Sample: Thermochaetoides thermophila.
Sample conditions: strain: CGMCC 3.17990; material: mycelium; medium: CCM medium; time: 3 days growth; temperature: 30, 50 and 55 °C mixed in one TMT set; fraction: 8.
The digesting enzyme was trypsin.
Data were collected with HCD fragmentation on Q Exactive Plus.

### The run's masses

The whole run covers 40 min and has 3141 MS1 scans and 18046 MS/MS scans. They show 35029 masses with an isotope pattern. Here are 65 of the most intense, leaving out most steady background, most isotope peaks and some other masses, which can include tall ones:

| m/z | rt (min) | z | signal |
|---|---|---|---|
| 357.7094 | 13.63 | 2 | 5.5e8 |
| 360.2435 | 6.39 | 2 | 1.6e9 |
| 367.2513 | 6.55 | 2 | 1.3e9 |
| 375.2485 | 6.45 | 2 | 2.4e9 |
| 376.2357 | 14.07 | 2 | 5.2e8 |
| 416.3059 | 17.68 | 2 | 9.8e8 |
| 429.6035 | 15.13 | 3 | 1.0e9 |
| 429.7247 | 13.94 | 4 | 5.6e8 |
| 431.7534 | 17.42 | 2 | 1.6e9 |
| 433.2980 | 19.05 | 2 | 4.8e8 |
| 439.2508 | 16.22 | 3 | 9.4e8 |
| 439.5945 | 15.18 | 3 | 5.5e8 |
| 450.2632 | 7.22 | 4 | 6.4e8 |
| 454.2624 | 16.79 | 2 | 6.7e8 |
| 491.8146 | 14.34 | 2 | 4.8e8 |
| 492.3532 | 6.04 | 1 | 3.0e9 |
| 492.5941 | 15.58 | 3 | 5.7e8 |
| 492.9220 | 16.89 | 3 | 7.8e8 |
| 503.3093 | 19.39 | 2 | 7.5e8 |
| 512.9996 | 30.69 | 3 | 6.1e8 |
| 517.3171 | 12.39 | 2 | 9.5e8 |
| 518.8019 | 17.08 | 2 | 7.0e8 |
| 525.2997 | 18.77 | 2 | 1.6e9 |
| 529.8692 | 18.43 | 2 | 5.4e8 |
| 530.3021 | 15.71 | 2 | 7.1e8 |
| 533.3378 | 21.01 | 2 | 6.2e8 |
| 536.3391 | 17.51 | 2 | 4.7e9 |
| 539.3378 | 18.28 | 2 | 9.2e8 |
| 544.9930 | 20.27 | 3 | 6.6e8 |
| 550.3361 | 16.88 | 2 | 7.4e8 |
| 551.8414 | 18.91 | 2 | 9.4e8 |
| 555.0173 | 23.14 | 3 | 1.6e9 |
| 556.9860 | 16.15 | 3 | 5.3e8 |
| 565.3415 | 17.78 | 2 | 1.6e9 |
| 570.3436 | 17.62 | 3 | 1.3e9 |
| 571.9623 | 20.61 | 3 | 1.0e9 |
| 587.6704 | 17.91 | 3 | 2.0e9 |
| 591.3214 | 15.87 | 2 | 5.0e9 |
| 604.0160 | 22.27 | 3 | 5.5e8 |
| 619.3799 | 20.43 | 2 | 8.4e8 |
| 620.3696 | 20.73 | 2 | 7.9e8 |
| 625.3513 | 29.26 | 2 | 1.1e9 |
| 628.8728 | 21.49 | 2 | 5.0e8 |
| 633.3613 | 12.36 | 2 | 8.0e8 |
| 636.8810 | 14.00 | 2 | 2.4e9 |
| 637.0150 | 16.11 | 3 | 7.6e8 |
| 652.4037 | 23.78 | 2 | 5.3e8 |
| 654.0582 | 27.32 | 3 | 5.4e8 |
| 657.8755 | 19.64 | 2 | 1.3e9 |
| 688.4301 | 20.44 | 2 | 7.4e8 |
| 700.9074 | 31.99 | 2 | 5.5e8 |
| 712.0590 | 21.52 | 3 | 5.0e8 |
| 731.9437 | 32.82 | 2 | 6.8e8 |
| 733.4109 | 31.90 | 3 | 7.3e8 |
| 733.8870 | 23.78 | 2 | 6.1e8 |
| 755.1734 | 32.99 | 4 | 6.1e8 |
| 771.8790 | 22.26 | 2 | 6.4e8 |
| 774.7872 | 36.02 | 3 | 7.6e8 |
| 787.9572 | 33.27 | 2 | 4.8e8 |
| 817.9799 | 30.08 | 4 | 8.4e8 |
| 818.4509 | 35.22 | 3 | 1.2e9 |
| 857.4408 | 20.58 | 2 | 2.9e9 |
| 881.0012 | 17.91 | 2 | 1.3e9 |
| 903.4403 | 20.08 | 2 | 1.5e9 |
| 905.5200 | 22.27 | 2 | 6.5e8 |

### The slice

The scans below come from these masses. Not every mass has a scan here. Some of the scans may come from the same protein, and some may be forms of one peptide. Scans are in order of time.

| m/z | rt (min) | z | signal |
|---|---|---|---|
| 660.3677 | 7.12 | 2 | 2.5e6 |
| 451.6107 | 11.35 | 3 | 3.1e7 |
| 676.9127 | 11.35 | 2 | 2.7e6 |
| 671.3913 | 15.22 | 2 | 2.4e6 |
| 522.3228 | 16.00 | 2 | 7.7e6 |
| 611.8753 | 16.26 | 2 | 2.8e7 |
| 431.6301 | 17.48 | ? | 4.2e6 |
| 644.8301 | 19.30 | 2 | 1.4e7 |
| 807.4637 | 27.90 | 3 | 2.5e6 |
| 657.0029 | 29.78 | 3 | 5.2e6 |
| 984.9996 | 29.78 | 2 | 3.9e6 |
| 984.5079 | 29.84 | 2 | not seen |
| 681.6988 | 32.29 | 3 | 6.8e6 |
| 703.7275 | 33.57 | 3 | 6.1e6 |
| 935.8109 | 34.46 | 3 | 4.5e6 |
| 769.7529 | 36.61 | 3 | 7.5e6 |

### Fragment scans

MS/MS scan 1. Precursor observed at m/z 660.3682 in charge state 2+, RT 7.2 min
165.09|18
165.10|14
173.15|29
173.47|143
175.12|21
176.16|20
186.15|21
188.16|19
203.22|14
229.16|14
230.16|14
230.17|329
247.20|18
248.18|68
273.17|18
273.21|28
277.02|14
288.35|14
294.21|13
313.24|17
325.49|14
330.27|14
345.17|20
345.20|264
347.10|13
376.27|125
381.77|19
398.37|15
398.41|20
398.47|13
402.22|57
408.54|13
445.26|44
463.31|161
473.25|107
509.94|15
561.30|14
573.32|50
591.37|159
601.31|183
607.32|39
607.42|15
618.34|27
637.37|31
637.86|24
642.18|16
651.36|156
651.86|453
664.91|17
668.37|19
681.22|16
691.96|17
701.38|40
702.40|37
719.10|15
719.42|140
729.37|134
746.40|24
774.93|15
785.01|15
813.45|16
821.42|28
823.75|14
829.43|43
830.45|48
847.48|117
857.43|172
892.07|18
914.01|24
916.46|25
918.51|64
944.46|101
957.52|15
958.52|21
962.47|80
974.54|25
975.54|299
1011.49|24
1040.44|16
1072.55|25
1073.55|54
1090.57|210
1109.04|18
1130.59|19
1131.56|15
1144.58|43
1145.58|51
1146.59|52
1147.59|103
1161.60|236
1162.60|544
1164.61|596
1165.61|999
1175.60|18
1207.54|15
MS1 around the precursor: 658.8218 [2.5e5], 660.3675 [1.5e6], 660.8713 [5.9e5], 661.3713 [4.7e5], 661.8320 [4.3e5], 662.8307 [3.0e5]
Peptide call: [+229.1629]-DGAQQQSK[+229.1629] - 99%
Protein: Chromatin assembly factor 1-like protein (CTHT_0059200, G0SD74, Chaetomium thermophilum)
Peak labels: precursor-NH3^2 651.86 | whole tag 230.17 | y(7) 975.54 | b(1) 345.20 | b(4) 601.31 | b(6) 857.43 | y(2) 463.31 | y(3) 591.37 | precursor-H2O^2 651.36 | y(4) 719.42 | b(5) 729.37 | y(1) 376.27 | y(5) 847.48 | b(3) 473.25 | b(7) 944.46 | y(6) 918.51 | b(2) 402.22 | a(4) 573.32 | y(5)-NH3 830.45 | a(3) 445.26 | a(6) 829.43 | a(5) 701.38 | y(4)-NH3 702.40 | a(7) 916.46 | y(7)-NH3 958.52

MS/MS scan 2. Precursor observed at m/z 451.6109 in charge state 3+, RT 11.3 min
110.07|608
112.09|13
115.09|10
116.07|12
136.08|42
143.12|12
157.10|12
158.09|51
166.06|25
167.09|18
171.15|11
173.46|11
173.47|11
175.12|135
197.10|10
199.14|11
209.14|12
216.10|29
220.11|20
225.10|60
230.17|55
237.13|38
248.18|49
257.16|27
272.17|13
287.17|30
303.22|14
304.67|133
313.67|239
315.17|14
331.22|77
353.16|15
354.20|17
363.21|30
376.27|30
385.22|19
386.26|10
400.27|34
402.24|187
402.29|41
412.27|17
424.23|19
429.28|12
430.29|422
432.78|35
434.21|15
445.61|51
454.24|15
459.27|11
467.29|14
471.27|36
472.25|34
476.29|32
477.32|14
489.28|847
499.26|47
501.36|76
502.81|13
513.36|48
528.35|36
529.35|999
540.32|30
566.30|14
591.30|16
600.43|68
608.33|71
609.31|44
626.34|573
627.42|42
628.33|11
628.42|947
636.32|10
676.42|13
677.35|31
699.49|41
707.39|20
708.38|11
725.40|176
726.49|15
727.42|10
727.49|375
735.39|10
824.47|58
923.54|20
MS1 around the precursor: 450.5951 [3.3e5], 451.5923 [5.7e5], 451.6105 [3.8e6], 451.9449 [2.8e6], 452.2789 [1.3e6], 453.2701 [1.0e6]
Peptide call: [+229.1629]-TVVVVHSAGVR - 99%
Protein: Beta-glucosidase cel3A (CTHT_0046670, G0S9P9, Chaetomium thermophilum)
Peak labels: b(3) 529.35 | b(4) 628.42 | y(5) 489.28 | immonium H 110.07 | y(6) 626.34 | b(2) 430.29 | b(5) 727.49 | y(6)^2 313.67 | y(4) 402.24 | y(7) 725.40 | y(1) 175.12 | y(6)-H2O^2 304.67 | b(1) 331.22 | a(3) 501.36 | y(6)-H2O 608.33 | a(4) 600.43 | internal HS 225.10 | y(8) 824.47 | whole tag 230.17 | precursor-H2O^3 445.61 | y(1)-NH3 158.09 | y(6)-NH3 609.31 | a(5) 699.49 | a(2) 402.29 | internal VH 237.13 | y(5)-H2O 471.27 | b(6)^2 432.78 | y(5)-NH3 472.25 | b(7)^2 476.29 | y(7)^2 363.21 | b(9)^2 540.32 | internal SAG 216.10 | y(2)-NH3 257.16 | y(7)-H2O 707.39 | y(9) 923.54 | y(4)-NH3 385.22 | b(2)-H2O 412.27 | y(7)-H2O^2 354.20 | internal HSAG 353.16 | b(7)-H2O^2 467.29 | a(1) 303.22 | internal SAGV 315.17 | immonium R-NH3 112.09 | b(8)-H2O^2 502.81 | internal VH-CO 209.14 | internal GV 157.10 | internal VV 199.14 | internal VV-CO 171.15 | y(7)-NH3 708.38 | internal HS-CO 197.10

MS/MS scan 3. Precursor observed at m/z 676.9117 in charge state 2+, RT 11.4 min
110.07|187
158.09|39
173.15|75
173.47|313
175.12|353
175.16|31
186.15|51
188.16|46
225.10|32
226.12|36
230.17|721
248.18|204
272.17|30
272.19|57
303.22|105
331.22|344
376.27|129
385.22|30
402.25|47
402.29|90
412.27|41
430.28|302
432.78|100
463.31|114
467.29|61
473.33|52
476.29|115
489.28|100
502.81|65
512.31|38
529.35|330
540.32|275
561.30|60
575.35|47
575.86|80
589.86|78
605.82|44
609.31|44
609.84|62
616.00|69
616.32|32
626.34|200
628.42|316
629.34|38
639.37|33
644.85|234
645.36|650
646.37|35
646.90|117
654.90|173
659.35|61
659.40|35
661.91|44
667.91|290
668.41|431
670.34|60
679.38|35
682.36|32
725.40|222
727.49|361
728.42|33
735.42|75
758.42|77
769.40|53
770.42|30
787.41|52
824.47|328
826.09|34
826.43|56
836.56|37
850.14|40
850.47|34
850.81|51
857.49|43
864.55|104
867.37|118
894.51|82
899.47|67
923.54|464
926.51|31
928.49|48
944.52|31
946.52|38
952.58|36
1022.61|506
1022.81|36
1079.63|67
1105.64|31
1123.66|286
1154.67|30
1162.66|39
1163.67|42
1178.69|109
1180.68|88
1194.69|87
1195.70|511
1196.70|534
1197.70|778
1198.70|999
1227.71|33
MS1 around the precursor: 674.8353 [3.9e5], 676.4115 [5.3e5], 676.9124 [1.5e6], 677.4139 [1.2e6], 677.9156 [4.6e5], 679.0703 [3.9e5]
Same neutral mass as scan 2, at another charge and at about the same time. Recurring here: scan 2's b(9)^2, y(1), y(4), y(5), y(6), y(7), y(8) and y(9).
Peptide call: [+229.1629]-TVVVVHSAGVR - 99%
Protein: Beta-glucosidase cel3A (CTHT_0046670, G0S9P9, Chaetomium thermophilum)
Peak labels: whole tag 230.17 | b(8) 1022.61 | y(9) 923.54 | precursor-NH3^2 668.41 | b(5) 727.49 | y(1) 175.12 | b(1) 331.22 | b(3) 529.35 | y(8) 824.47 | b(4) 628.42 | b(2) 430.28 | precursor-H2O^2 667.91 | b(9)^2 540.32 | y(7) 725.40 | y(6) 626.34 | immonium H 110.07 | b(7)^2 476.29 | a(1) 303.22 | b(6) 864.55 | y(5) 489.28 | b(6)^2 432.78 | a(2) 402.29 | b(10)^2 589.86 | b(9) 1079.63 | b(8)-H2O^2 502.81 | b(7)-H2O^2 467.29 | y(4) 402.25 | y(6)-NH3 609.31 | b(2)-H2O 412.27 | y(1)-NH3 158.09 | a(6) 836.56 | internal HS 225.10 | y(4)-NH3 385.22

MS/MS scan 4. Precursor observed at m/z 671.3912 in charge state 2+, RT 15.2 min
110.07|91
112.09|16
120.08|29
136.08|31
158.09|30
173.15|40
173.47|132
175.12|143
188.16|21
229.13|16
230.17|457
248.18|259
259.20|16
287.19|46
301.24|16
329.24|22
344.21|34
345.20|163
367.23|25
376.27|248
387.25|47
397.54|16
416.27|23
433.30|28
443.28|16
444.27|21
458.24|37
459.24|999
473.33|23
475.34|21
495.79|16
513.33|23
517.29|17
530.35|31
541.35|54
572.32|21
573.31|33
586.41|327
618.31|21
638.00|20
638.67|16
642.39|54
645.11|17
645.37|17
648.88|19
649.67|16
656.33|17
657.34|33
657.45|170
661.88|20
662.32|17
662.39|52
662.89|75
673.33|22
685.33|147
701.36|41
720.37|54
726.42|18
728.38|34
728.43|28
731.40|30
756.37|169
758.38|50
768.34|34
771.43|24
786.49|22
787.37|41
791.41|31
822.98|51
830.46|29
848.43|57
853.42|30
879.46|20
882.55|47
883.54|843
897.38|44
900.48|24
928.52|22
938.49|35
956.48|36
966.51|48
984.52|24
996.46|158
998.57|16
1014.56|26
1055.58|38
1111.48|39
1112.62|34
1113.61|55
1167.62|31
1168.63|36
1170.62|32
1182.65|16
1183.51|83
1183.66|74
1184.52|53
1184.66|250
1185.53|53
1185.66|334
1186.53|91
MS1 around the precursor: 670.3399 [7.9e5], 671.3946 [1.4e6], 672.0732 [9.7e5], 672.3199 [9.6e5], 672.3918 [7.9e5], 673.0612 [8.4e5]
Peptide call: [+229.1629]-GGDPEAPLK[+229.1629] - 99%
Protein: Nucleoporin NUP188 (NUP188, G0SFH5, Chaetomium thermophilum)
Peak labels: b(3) 459.24 | y(6) 883.54 | whole tag 230.17 | y(3) 586.41 | y(1) 376.27 | y(4) 657.45 | b(6) 756.37 | b(5) 685.33 | precursor-H2O^2 iso1 662.89 | precursor-H2O^2 662.39 | b(8) 966.51 | b(1) 287.19 | a(6) 728.38 | b(2) 344.21 | a(5) 657.34 | b(7) 853.42 | y(5) 786.49 | y(7) 998.57 | a(1) 259.20

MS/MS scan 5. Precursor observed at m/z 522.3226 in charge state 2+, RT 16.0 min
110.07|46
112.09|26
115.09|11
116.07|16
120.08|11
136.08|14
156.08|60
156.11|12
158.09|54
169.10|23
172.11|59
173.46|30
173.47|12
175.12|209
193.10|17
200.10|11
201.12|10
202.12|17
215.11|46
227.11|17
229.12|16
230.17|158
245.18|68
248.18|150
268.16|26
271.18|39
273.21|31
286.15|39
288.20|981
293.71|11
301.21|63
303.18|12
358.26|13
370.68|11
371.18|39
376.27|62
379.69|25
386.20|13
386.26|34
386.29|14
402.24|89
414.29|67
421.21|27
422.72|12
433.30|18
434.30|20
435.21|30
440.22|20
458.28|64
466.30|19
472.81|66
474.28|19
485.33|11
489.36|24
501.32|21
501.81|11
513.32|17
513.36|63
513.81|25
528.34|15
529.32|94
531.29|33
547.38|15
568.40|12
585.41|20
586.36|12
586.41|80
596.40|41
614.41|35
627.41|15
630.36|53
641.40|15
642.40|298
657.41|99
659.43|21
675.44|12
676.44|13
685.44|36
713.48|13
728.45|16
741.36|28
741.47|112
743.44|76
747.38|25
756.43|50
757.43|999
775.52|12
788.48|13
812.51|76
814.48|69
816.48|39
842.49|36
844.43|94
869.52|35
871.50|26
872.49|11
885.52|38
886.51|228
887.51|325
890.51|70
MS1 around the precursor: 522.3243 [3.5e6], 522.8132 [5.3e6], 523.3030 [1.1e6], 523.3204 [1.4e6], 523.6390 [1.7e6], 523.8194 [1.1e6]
Peptide call: [+229.1629]-ALVEVAGR - 99%
Protein: Nucleoporin NUP188 (NUP188, G0SFH5, Chaetomium thermophilum)
Peak labels: b(4) 642.40 | y(1) 175.12 | whole tag 230.17 | b(5) 741.47 | y(4) 402.24 | b(6) 812.51 | y(7) 743.44 | b(2) 414.29 | b(3) 513.36 | b(1) 301.21 | y(1)-NH3 158.09 | y(6) 630.36 | y(2)-NH3 215.11 | y(3)-NH3 286.15 | a(4) 614.41 | y(5) 531.29 | a(1) 273.21 | immonium R-NH3 112.09 | precursor-NH3^2 513.81 | precursor-H2O^2 513.32 | a(2) 386.29 | a(5) 713.48 | y(3) 303.18

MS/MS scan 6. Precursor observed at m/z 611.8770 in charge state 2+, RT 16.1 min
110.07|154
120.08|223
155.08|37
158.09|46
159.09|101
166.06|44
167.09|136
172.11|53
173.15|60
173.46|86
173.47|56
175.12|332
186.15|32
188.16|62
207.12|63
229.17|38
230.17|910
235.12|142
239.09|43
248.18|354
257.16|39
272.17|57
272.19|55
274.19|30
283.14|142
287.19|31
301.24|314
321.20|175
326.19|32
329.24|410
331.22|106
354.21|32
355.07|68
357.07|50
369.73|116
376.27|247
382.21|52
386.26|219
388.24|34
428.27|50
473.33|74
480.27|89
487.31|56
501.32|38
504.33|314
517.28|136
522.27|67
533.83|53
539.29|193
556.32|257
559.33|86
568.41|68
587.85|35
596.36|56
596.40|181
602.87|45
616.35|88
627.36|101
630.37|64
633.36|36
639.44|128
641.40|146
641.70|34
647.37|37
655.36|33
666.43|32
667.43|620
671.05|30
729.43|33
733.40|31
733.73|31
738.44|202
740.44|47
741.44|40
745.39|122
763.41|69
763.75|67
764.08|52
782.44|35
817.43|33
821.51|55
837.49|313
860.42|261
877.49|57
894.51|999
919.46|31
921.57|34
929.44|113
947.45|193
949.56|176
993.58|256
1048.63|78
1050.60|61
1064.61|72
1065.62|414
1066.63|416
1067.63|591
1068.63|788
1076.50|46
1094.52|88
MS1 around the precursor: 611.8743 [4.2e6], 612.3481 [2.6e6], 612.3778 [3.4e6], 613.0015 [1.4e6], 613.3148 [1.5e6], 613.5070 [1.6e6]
Peptide call: [+229.1629]-VGPLAPGQVR - 99%
Protein: Beta-glucosidase cel3A (CTHT_0046670, G0S9P9, Chaetomium thermophilum)
Peak labels: y(9) 894.51 | whole tag 230.17 | b(5) 667.43 | b(1) 329.24 | y(1) 175.12 | a(1) 301.24 | y(8) 837.49 | y(5) 556.32 | b(2) 386.26 | y(5)-NH3 539.29 | b(4) 596.40 | b(8) 949.56 | internal PGQ 283.14 | a(5) 639.44 | y(6) 627.36 | b(9) 1048.63 | y(9)-NH3 877.49 | b(7) 821.51 | internal PGQV 382.21 | y(7) 740.44 | y(1)-NH3 158.09 | precursor-H2O^2 602.87 | y(2)-NH3 257.16 | a(8) 921.57 | y(2) 274.19

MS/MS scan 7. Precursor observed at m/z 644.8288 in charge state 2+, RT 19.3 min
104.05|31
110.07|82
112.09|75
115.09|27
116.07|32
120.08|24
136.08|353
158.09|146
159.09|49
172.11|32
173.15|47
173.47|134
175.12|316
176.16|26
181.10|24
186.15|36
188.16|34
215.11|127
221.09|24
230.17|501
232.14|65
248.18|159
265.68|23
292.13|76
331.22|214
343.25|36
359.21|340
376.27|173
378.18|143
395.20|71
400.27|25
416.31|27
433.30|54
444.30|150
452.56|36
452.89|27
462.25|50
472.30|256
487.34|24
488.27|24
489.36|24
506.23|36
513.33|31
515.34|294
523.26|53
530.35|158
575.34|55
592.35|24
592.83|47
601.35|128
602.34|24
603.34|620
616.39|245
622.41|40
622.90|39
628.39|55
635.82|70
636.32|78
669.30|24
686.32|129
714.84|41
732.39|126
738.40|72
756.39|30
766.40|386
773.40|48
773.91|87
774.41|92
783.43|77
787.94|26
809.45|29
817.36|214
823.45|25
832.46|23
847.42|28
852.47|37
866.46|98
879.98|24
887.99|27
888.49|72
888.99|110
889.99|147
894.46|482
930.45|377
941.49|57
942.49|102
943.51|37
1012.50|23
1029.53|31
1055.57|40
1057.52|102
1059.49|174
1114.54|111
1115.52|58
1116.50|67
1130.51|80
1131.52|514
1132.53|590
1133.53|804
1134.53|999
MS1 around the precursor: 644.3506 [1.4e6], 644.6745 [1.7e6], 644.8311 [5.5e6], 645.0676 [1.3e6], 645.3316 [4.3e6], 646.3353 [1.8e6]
Peptide call: [+229.1629]-ELMYQYGR - 99%
Protein: Beta-glucosidase cel3A (CTHT_0046670, G0S9P9, Chaetomium thermophilum)
Peak labels: b(3) 603.34 | whole tag 230.17 | b(5) 894.46 | b(4) 766.40 | y(7) 930.45 | immonium Y 136.08 | b(1) 359.21 | y(1) 175.12 | b(2) 472.30 | y(6) 817.36 | a(1) 331.22 | a(2) 444.30 | y(1)-NH3 158.09 | y(3)-NH3 378.18 | y(5) 686.32 | y(2)-NH3 215.11 | b(7) 1114.54 | b(6) 1057.52 | a(5) 866.46 | precursor-NH3^2 636.32 | immonium R-NH3 112.09 | a(4) 738.40 | y(3) 395.20 | precursor-H2O^2 635.82 | y(2) 232.14 | a(3) 575.34 | y(4) 523.26 | y(4)-NH3 506.23 | immonium M 104.05 | a(6) 1029.53 | y(5)-NH3 669.30

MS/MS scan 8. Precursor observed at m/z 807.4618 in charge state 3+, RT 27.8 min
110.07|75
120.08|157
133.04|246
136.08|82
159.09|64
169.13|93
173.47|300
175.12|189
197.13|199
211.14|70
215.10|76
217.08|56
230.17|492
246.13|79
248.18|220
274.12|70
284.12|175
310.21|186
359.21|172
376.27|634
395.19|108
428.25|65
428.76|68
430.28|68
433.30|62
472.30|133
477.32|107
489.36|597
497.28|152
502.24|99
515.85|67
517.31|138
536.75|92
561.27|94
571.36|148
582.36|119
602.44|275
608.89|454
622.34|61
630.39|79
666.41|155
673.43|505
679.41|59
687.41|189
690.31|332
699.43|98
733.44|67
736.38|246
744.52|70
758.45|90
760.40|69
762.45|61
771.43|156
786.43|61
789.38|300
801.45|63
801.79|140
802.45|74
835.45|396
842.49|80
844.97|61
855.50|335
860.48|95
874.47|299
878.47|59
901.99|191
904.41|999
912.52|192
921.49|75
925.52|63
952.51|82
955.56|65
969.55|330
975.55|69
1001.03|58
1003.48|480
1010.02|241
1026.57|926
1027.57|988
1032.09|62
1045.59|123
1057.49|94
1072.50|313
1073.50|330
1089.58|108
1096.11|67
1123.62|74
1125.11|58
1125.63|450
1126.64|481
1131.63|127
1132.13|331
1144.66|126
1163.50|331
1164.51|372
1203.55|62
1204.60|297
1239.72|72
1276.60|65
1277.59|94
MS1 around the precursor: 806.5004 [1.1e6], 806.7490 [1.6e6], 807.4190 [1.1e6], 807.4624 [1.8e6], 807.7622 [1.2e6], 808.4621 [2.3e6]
Peptide call: [+229.1629]-ELVQQFDDWK[+229.1629]PVTK[+229.1629] - 99%
Protein: YMC020W-like alpha/beta hydrolase domain-containing protein (CTHT_0026790, G0S6N0, Chaetomium thermophilum)
Peak labels: y(1) 376.27 | whole tag 230.17 | y(6)^2 608.89 | b(10)^2 874.47 | b(8) 1204.60 | b(1) 359.21 | immonium F 120.08 | y(7)^2 666.41 | b(3) 571.36 | precursor-NH3^3 801.79 | b(2) 472.30 | b(7) 1089.58 | y(2) 477.32 | b(4) 699.43 | y(5)^2 515.85 | immonium W 159.09 | y(11)^2 925.52

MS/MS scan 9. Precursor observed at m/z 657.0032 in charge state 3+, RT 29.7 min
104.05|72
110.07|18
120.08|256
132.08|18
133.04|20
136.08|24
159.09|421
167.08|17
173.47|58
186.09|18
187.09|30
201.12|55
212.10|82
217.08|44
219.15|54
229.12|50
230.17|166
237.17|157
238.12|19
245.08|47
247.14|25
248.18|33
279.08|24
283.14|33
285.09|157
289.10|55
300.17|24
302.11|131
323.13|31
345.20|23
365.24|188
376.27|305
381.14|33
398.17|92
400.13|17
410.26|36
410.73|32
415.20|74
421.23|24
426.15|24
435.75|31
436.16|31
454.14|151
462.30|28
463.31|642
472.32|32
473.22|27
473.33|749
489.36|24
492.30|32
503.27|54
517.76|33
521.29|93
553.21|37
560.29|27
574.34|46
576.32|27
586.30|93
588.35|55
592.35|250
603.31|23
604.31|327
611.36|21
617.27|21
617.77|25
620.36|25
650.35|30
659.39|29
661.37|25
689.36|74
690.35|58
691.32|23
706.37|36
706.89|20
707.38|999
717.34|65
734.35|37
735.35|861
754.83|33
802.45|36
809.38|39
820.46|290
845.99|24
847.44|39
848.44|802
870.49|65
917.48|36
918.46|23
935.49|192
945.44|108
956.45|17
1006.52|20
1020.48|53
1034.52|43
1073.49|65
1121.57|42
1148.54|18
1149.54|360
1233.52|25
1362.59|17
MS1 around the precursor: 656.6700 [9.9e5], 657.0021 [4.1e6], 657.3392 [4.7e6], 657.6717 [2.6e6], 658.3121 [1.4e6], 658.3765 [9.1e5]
Peptide call: [+229.1629]-DGTTMLWDLN[+0.9840]ESK[+229.1629] - 99%
Protein: Putative guanine nucleotide-binding protein (CTHT_0047160, G0S9U0, Chaetomium thermophilum)
Peak labels: y(4) 707.38 | b(5) 735.35 | b(6) 848.44 | y(2) 463.31 | immonium W 159.09 | b(8) 1149.54 | b(4) 604.31 | y(1) 376.27 | y(5) 820.46 | y(3) 592.35 | y(6) 935.49 | whole tag 230.17 | internal WD 302.11 | b(4)-H2O 586.30 | internal LWD 415.20 | y(4)-H2O 689.36 | immonium M 104.05 | b(5)-H2O 717.34 | y(4)-NH3 690.35 | internal DL-CO 201.12 | b(3) 503.27 | internal DL 229.12 | internal N[+0.9840]E 245.08 | y(3)-H2O 574.34 | internal ES 217.08 | b(7) 1034.52 | y(7) 1121.57 | y(6)-H2O 917.48 | y(5)-H2O 802.45 | y(5)^2 410.73 | a(4) 576.32 | internal LW 300.17 | y(6)-NH3 918.46 | b(1) 345.20 | a(7) 1006.52

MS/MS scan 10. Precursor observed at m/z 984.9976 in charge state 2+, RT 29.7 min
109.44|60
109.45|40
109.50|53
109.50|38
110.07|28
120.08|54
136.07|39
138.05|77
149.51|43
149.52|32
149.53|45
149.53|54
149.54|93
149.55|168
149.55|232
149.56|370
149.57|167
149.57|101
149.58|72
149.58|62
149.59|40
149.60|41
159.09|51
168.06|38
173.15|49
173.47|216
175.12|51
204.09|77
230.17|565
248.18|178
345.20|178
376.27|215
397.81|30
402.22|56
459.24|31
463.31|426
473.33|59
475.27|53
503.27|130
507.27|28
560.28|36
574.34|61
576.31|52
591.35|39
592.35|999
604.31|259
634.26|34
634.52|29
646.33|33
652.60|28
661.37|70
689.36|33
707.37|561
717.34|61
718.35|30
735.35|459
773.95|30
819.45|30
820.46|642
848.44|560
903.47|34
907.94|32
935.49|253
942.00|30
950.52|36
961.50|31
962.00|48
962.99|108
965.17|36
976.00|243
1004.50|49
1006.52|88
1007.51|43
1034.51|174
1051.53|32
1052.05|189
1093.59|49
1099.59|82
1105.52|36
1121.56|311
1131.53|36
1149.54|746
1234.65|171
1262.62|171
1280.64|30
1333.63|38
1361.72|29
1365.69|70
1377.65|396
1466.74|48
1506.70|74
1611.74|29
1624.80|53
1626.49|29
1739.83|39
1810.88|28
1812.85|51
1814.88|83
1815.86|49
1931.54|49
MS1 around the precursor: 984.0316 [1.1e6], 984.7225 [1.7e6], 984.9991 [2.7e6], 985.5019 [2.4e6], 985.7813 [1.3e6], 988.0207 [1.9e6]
Same neutral mass as scan 9, at another charge and at about the same time. The peaks in common include scan 9's b(8), y(1), y(2), y(3), y(4), y(5), y(6) and y(7).
Peptide call: [+229.1629]-DGTTMLWDLN[+0.9840]ESK[+229.1629] - 99%
Protein: Putative guanine nucleotide-binding protein (CTHT_0047160, G0S9U0, Chaetomium thermophilum)
Peak labels: y(3) 592.35 | b(8) 1149.54 | y(5) 820.46 | whole tag 230.17 | y(4) 707.37 | b(6) 848.44 | b(5) 735.35 | y(2) 463.31 | b(10) 1377.65 | y(7) 1121.56 | b(4) 604.31 | y(6) 935.49 | precursor-H2O^2 976.00 | y(1) 376.27 | b(1) 345.20 | b(7) 1034.51 | y(8) 1234.65 | b(9) 1262.62 | b(3) 503.27 | a(7) 1006.52 | b(11) 1506.70 | y(9) 1365.69 | y(3)-H2O 574.34 | b(5)-H2O 717.34 | b(2) 402.22 | y(12) 1624.80 | a(3) 475.27 | a(4) 576.31 | immonium W 159.09 | y(10) 1466.74 | b(8)-H2O 1131.53 | y(4)-H2O 689.36 | y(6)-H2O^2 459.24

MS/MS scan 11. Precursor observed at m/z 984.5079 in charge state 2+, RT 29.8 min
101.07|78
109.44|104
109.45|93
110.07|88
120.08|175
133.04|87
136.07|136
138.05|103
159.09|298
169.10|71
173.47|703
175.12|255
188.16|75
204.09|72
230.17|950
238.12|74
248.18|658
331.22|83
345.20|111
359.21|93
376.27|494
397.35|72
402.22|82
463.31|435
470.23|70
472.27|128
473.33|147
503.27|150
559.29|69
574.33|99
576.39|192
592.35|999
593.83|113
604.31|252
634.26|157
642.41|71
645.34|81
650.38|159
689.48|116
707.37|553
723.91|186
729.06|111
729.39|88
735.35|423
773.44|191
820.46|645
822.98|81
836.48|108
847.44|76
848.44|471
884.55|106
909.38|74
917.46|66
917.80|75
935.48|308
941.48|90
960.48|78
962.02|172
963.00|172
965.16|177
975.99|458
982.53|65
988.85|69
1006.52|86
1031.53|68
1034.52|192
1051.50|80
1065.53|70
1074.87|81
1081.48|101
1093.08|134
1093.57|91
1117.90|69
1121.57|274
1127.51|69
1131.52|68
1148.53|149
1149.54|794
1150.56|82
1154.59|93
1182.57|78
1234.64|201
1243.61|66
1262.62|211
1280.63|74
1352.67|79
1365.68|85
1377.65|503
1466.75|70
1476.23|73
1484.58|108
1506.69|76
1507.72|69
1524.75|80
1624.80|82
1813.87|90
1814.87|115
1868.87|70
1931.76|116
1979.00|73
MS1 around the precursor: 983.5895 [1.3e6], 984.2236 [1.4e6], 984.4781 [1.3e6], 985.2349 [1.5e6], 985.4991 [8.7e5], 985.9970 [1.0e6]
Compared with scan 10, the neutral mass is about 0.98 Da lighter. The peaks in common include scan 10's b(5), b(6), b(7), b(8), b(9), y(1), y(2) and y(3).
Peptide call: [+229.1629]-DGTTMLWDLNESK[+229.1629] - 99%
Protein: Putative guanine nucleotide-binding protein (CTHT_0047160, G0S9U0, Chaetomium thermophilum)
Peak labels: y(3) 592.35 | whole tag 230.17 | b(8) 1149.54 | y(1) 376.27 | b(6) 848.44 | precursor-NH3^2 975.99 | y(2) 463.31 | b(5) 735.35 | immonium W 159.09 | b(4) 604.31 | b(9) 1262.62 | b(7) 1034.52 | b(3) 503.27 | b(1) 345.20 | y(3)-H2O 574.33 | a(7) 1006.52 | b(2) 402.22 | b(8)-H2O 1131.52

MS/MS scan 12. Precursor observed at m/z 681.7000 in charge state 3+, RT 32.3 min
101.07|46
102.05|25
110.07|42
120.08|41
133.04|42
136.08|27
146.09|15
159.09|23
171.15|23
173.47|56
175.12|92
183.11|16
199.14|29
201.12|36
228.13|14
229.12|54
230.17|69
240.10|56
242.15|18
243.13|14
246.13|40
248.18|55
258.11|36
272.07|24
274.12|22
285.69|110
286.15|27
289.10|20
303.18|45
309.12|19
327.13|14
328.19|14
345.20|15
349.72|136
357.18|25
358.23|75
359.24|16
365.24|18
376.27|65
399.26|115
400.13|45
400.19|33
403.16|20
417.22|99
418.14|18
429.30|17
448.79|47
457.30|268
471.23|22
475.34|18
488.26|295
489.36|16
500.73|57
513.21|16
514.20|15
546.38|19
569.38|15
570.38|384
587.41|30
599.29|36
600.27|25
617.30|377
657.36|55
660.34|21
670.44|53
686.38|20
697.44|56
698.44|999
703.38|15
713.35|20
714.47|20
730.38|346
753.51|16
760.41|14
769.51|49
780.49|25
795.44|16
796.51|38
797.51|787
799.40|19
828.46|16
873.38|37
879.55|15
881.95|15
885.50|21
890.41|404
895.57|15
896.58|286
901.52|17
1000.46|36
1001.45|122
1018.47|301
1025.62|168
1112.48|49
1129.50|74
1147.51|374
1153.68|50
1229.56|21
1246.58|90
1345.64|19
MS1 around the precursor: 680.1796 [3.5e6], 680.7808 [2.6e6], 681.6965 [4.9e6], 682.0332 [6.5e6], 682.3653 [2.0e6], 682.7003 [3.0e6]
Peptide call: [+229.1629]-QVLQVVEQC[+57.0215]LEANQR - 99%
Protein: Nucleoporin NUP188 (NUP188, G0SFH5, Chaetomium thermophilum)
Peak labels: b(4) 698.44 | b(5) 797.51 | y(7) 890.41 | b(3) 570.38 | y(5) 617.30 | y(9) 1147.51 | y(6) 730.38 | y(8) 1018.47 | y(4) 488.26 | b(6) 896.58 | b(2) 457.30 | b(7) 1025.62 | y(8)-NH3 1001.45 | y(3) 417.22 | y(1) 175.12 | y(10) 1246.58 | b(1) 358.23 | y(9)-H2O 1129.50 | whole tag 230.17 | y(8)-H2O^2 500.73 | internal EQ-H2O 240.10 | internal VE 229.12 | a(4) 670.44 | b(8) 1153.68 | a(5) 769.51 | immonium Q 101.07 | y(2) 303.18 | internal EQC[+57.0215]-H2O 400.13 | immonium C(cam) 133.04 | internal C[+57.0215]L-CO 246.13 | y(7)-NH3 873.38 | internal EQ 258.11 | internal VE-CO 201.12 | y(5)-H2O 599.29 | y(8)-H2O 1000.46 | y(3)-NH3 400.19 | internal VV 199.14 | y(2)-NH3 286.15 | y(5)-NH3 600.27 | b(5)-NH3 780.49 | internal VEQ 357.18 | immonium E 102.05 | internal VV-CO 171.15 | y(4)-NH3 471.23 | internal C[+57.0215]L 274.12 | y(10)-NH3 1229.56 | y(6)-NH3 713.35 | internal C[+57.0215]LE 403.16 | internal QC[+57.0215] 289.10 | y(11) 1345.64 | internal EQC[+57.0215] 418.14 | internal LQ 242.15 | a(2) 429.30 | b(6)-NH3 879.55 | internal QV 228.13 | internal LE 243.13 | internal VVE 328.19

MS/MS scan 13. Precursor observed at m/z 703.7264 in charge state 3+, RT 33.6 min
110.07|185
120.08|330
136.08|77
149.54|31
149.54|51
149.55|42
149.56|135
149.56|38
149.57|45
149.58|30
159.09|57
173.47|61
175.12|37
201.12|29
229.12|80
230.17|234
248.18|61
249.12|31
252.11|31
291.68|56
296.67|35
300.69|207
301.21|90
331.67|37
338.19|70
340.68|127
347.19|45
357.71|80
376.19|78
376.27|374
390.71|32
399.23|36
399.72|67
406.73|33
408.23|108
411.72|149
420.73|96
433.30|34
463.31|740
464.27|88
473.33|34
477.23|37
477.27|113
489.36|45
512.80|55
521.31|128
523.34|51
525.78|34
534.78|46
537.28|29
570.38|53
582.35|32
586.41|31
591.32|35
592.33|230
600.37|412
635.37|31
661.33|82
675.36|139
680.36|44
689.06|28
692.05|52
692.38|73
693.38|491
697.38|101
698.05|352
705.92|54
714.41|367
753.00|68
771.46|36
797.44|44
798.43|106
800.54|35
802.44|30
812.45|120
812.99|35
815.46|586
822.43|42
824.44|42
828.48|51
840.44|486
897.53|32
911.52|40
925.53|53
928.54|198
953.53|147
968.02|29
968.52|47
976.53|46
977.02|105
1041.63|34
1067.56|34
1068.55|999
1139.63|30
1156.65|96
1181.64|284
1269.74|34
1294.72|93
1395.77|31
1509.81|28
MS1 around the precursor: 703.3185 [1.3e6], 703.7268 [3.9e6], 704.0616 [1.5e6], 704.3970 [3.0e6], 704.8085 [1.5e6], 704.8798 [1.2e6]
Peptide call: [+229.1629]-AYQTFIDLLTNHSK[+229.1629] - 99%
Protein: Protein CASP (CTHT_0067910, G0SGX5, Chaetomium thermophilum)
Peak labels: b(7) 1068.55 | y(2) 463.31 | y(5) 815.46 | b(4) 693.38 | b(5) 840.44 | y(3) 600.37 | y(1) 376.27 | y(4) 714.41 | precursor-NH3^3 698.05 | immonium F 120.08 | b(8) 1181.64 | whole tag 230.17 | b(3) 592.33 | y(3)^2 300.69 | y(6) 928.54 | immonium H 110.07 | b(6) 953.53 | b(4)-H2O 675.36 | y(7)^2 521.31 | a(5) 812.45 | y(5)^2 408.23 | y(5)-NH3 798.43 | y(4)-NH3 697.38 | y(8) 1156.65 | b(9) 1294.72 | b(1) 301.21 | b(2) 464.27 | internal ID 229.12 | y(4)^2 357.71 | internal FID 376.19 | immonium Y 136.08 | y(5)-NH3^2 399.72 | y(3)-H2O^2 291.68 | y(7)-NH3^2 512.80 | a(6) 925.53 | y(5)-H2O 797.44 | b(5)-H2O 822.43 | y(6)-NH3 911.52 | internal TFID 477.23 | y(5)-H2O^2 399.23 | y(7) 1041.63 | y(9) 1269.74 | y(3)-H2O 582.35 | internal NH 252.11 | b(10) 1395.77 | y(9)^2 635.37 | internal TF 249.12 | y(8)-NH3 1139.63 | internal ID-CO 201.12 | b(11) 1509.81

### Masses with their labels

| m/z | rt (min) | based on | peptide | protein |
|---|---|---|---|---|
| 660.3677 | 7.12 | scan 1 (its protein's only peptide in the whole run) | [+229.1629]-DGAQQQSK[+229.1629] | Chromatin assembly factor 1-like protein (G0SD74) (rests on one peptide) |
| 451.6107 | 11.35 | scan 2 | [+229.1629]-TVVVVHSAGVR | Beta-glucosidase cel3A (G0S9P9) |
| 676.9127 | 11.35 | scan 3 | [+229.1629]-TVVVVHSAGVR | Beta-glucosidase cel3A (G0S9P9) |
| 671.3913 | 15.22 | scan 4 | [+229.1629]-GGDPEAPLK[+229.1629] | NUP188 |
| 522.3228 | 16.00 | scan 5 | [+229.1629]-ALVEVAGR | NUP188 |
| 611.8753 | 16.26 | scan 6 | [+229.1629]-VGPLAPGQVR | Beta-glucosidase cel3A (G0S9P9) |
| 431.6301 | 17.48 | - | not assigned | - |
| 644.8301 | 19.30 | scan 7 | [+229.1629]-ELMYQYGR | Beta-glucosidase cel3A (G0S9P9) |
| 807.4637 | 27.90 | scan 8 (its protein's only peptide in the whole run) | [+229.1629]-ELVQQFDDWK[+229.1629]PVTK[+229.1629] | YMC020W-like alpha/beta hydrolase domain-containing protein (G0S6N0) (rests on one peptide) |
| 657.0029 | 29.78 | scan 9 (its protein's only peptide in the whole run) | [+229.1629]-DGTTMLWDLN[+0.9840]ESK[+229.1629] | Putative guanine nucleotide-binding protein (G0S9U0) (rests on one peptide) |
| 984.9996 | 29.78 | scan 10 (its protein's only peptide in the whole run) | [+229.1629]-DGTTMLWDLN[+0.9840]ESK[+229.1629] | Putative guanine nucleotide-binding protein (G0S9U0) (rests on one peptide) |
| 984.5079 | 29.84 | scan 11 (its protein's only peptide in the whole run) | [+229.1629]-DGTTMLWDLNESK[+229.1629] | Putative guanine nucleotide-binding protein (G0S9U0) (rests on one peptide) |
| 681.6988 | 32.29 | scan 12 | [+229.1629]-QVLQVVEQC[+57.0215]LEANQR | NUP188 |
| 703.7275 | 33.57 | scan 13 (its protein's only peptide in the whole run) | [+229.1629]-AYQTFIDLLTNHSK[+229.1629] | Protein CASP (G0SGX5) (rests on one peptide) |
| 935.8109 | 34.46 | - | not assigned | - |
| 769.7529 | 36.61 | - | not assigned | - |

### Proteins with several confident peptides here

- Scans 2, 3, 6 and 7: 3 peptides of Beta-glucosidase cel3A (CTHT_0046670, G0S9P9, Chaetomium thermophilum). These scans cover residues 172-179, 565-575 and 771-780 of its 827 residues.
- Scans 4, 5 and 12: 3 peptides of Nucleoporin NUP188 (NUP188, G0SFH5, Chaetomium thermophilum). These scans cover residues 757-765, 1074-1081 and 1403-1417 of its 1858 residues.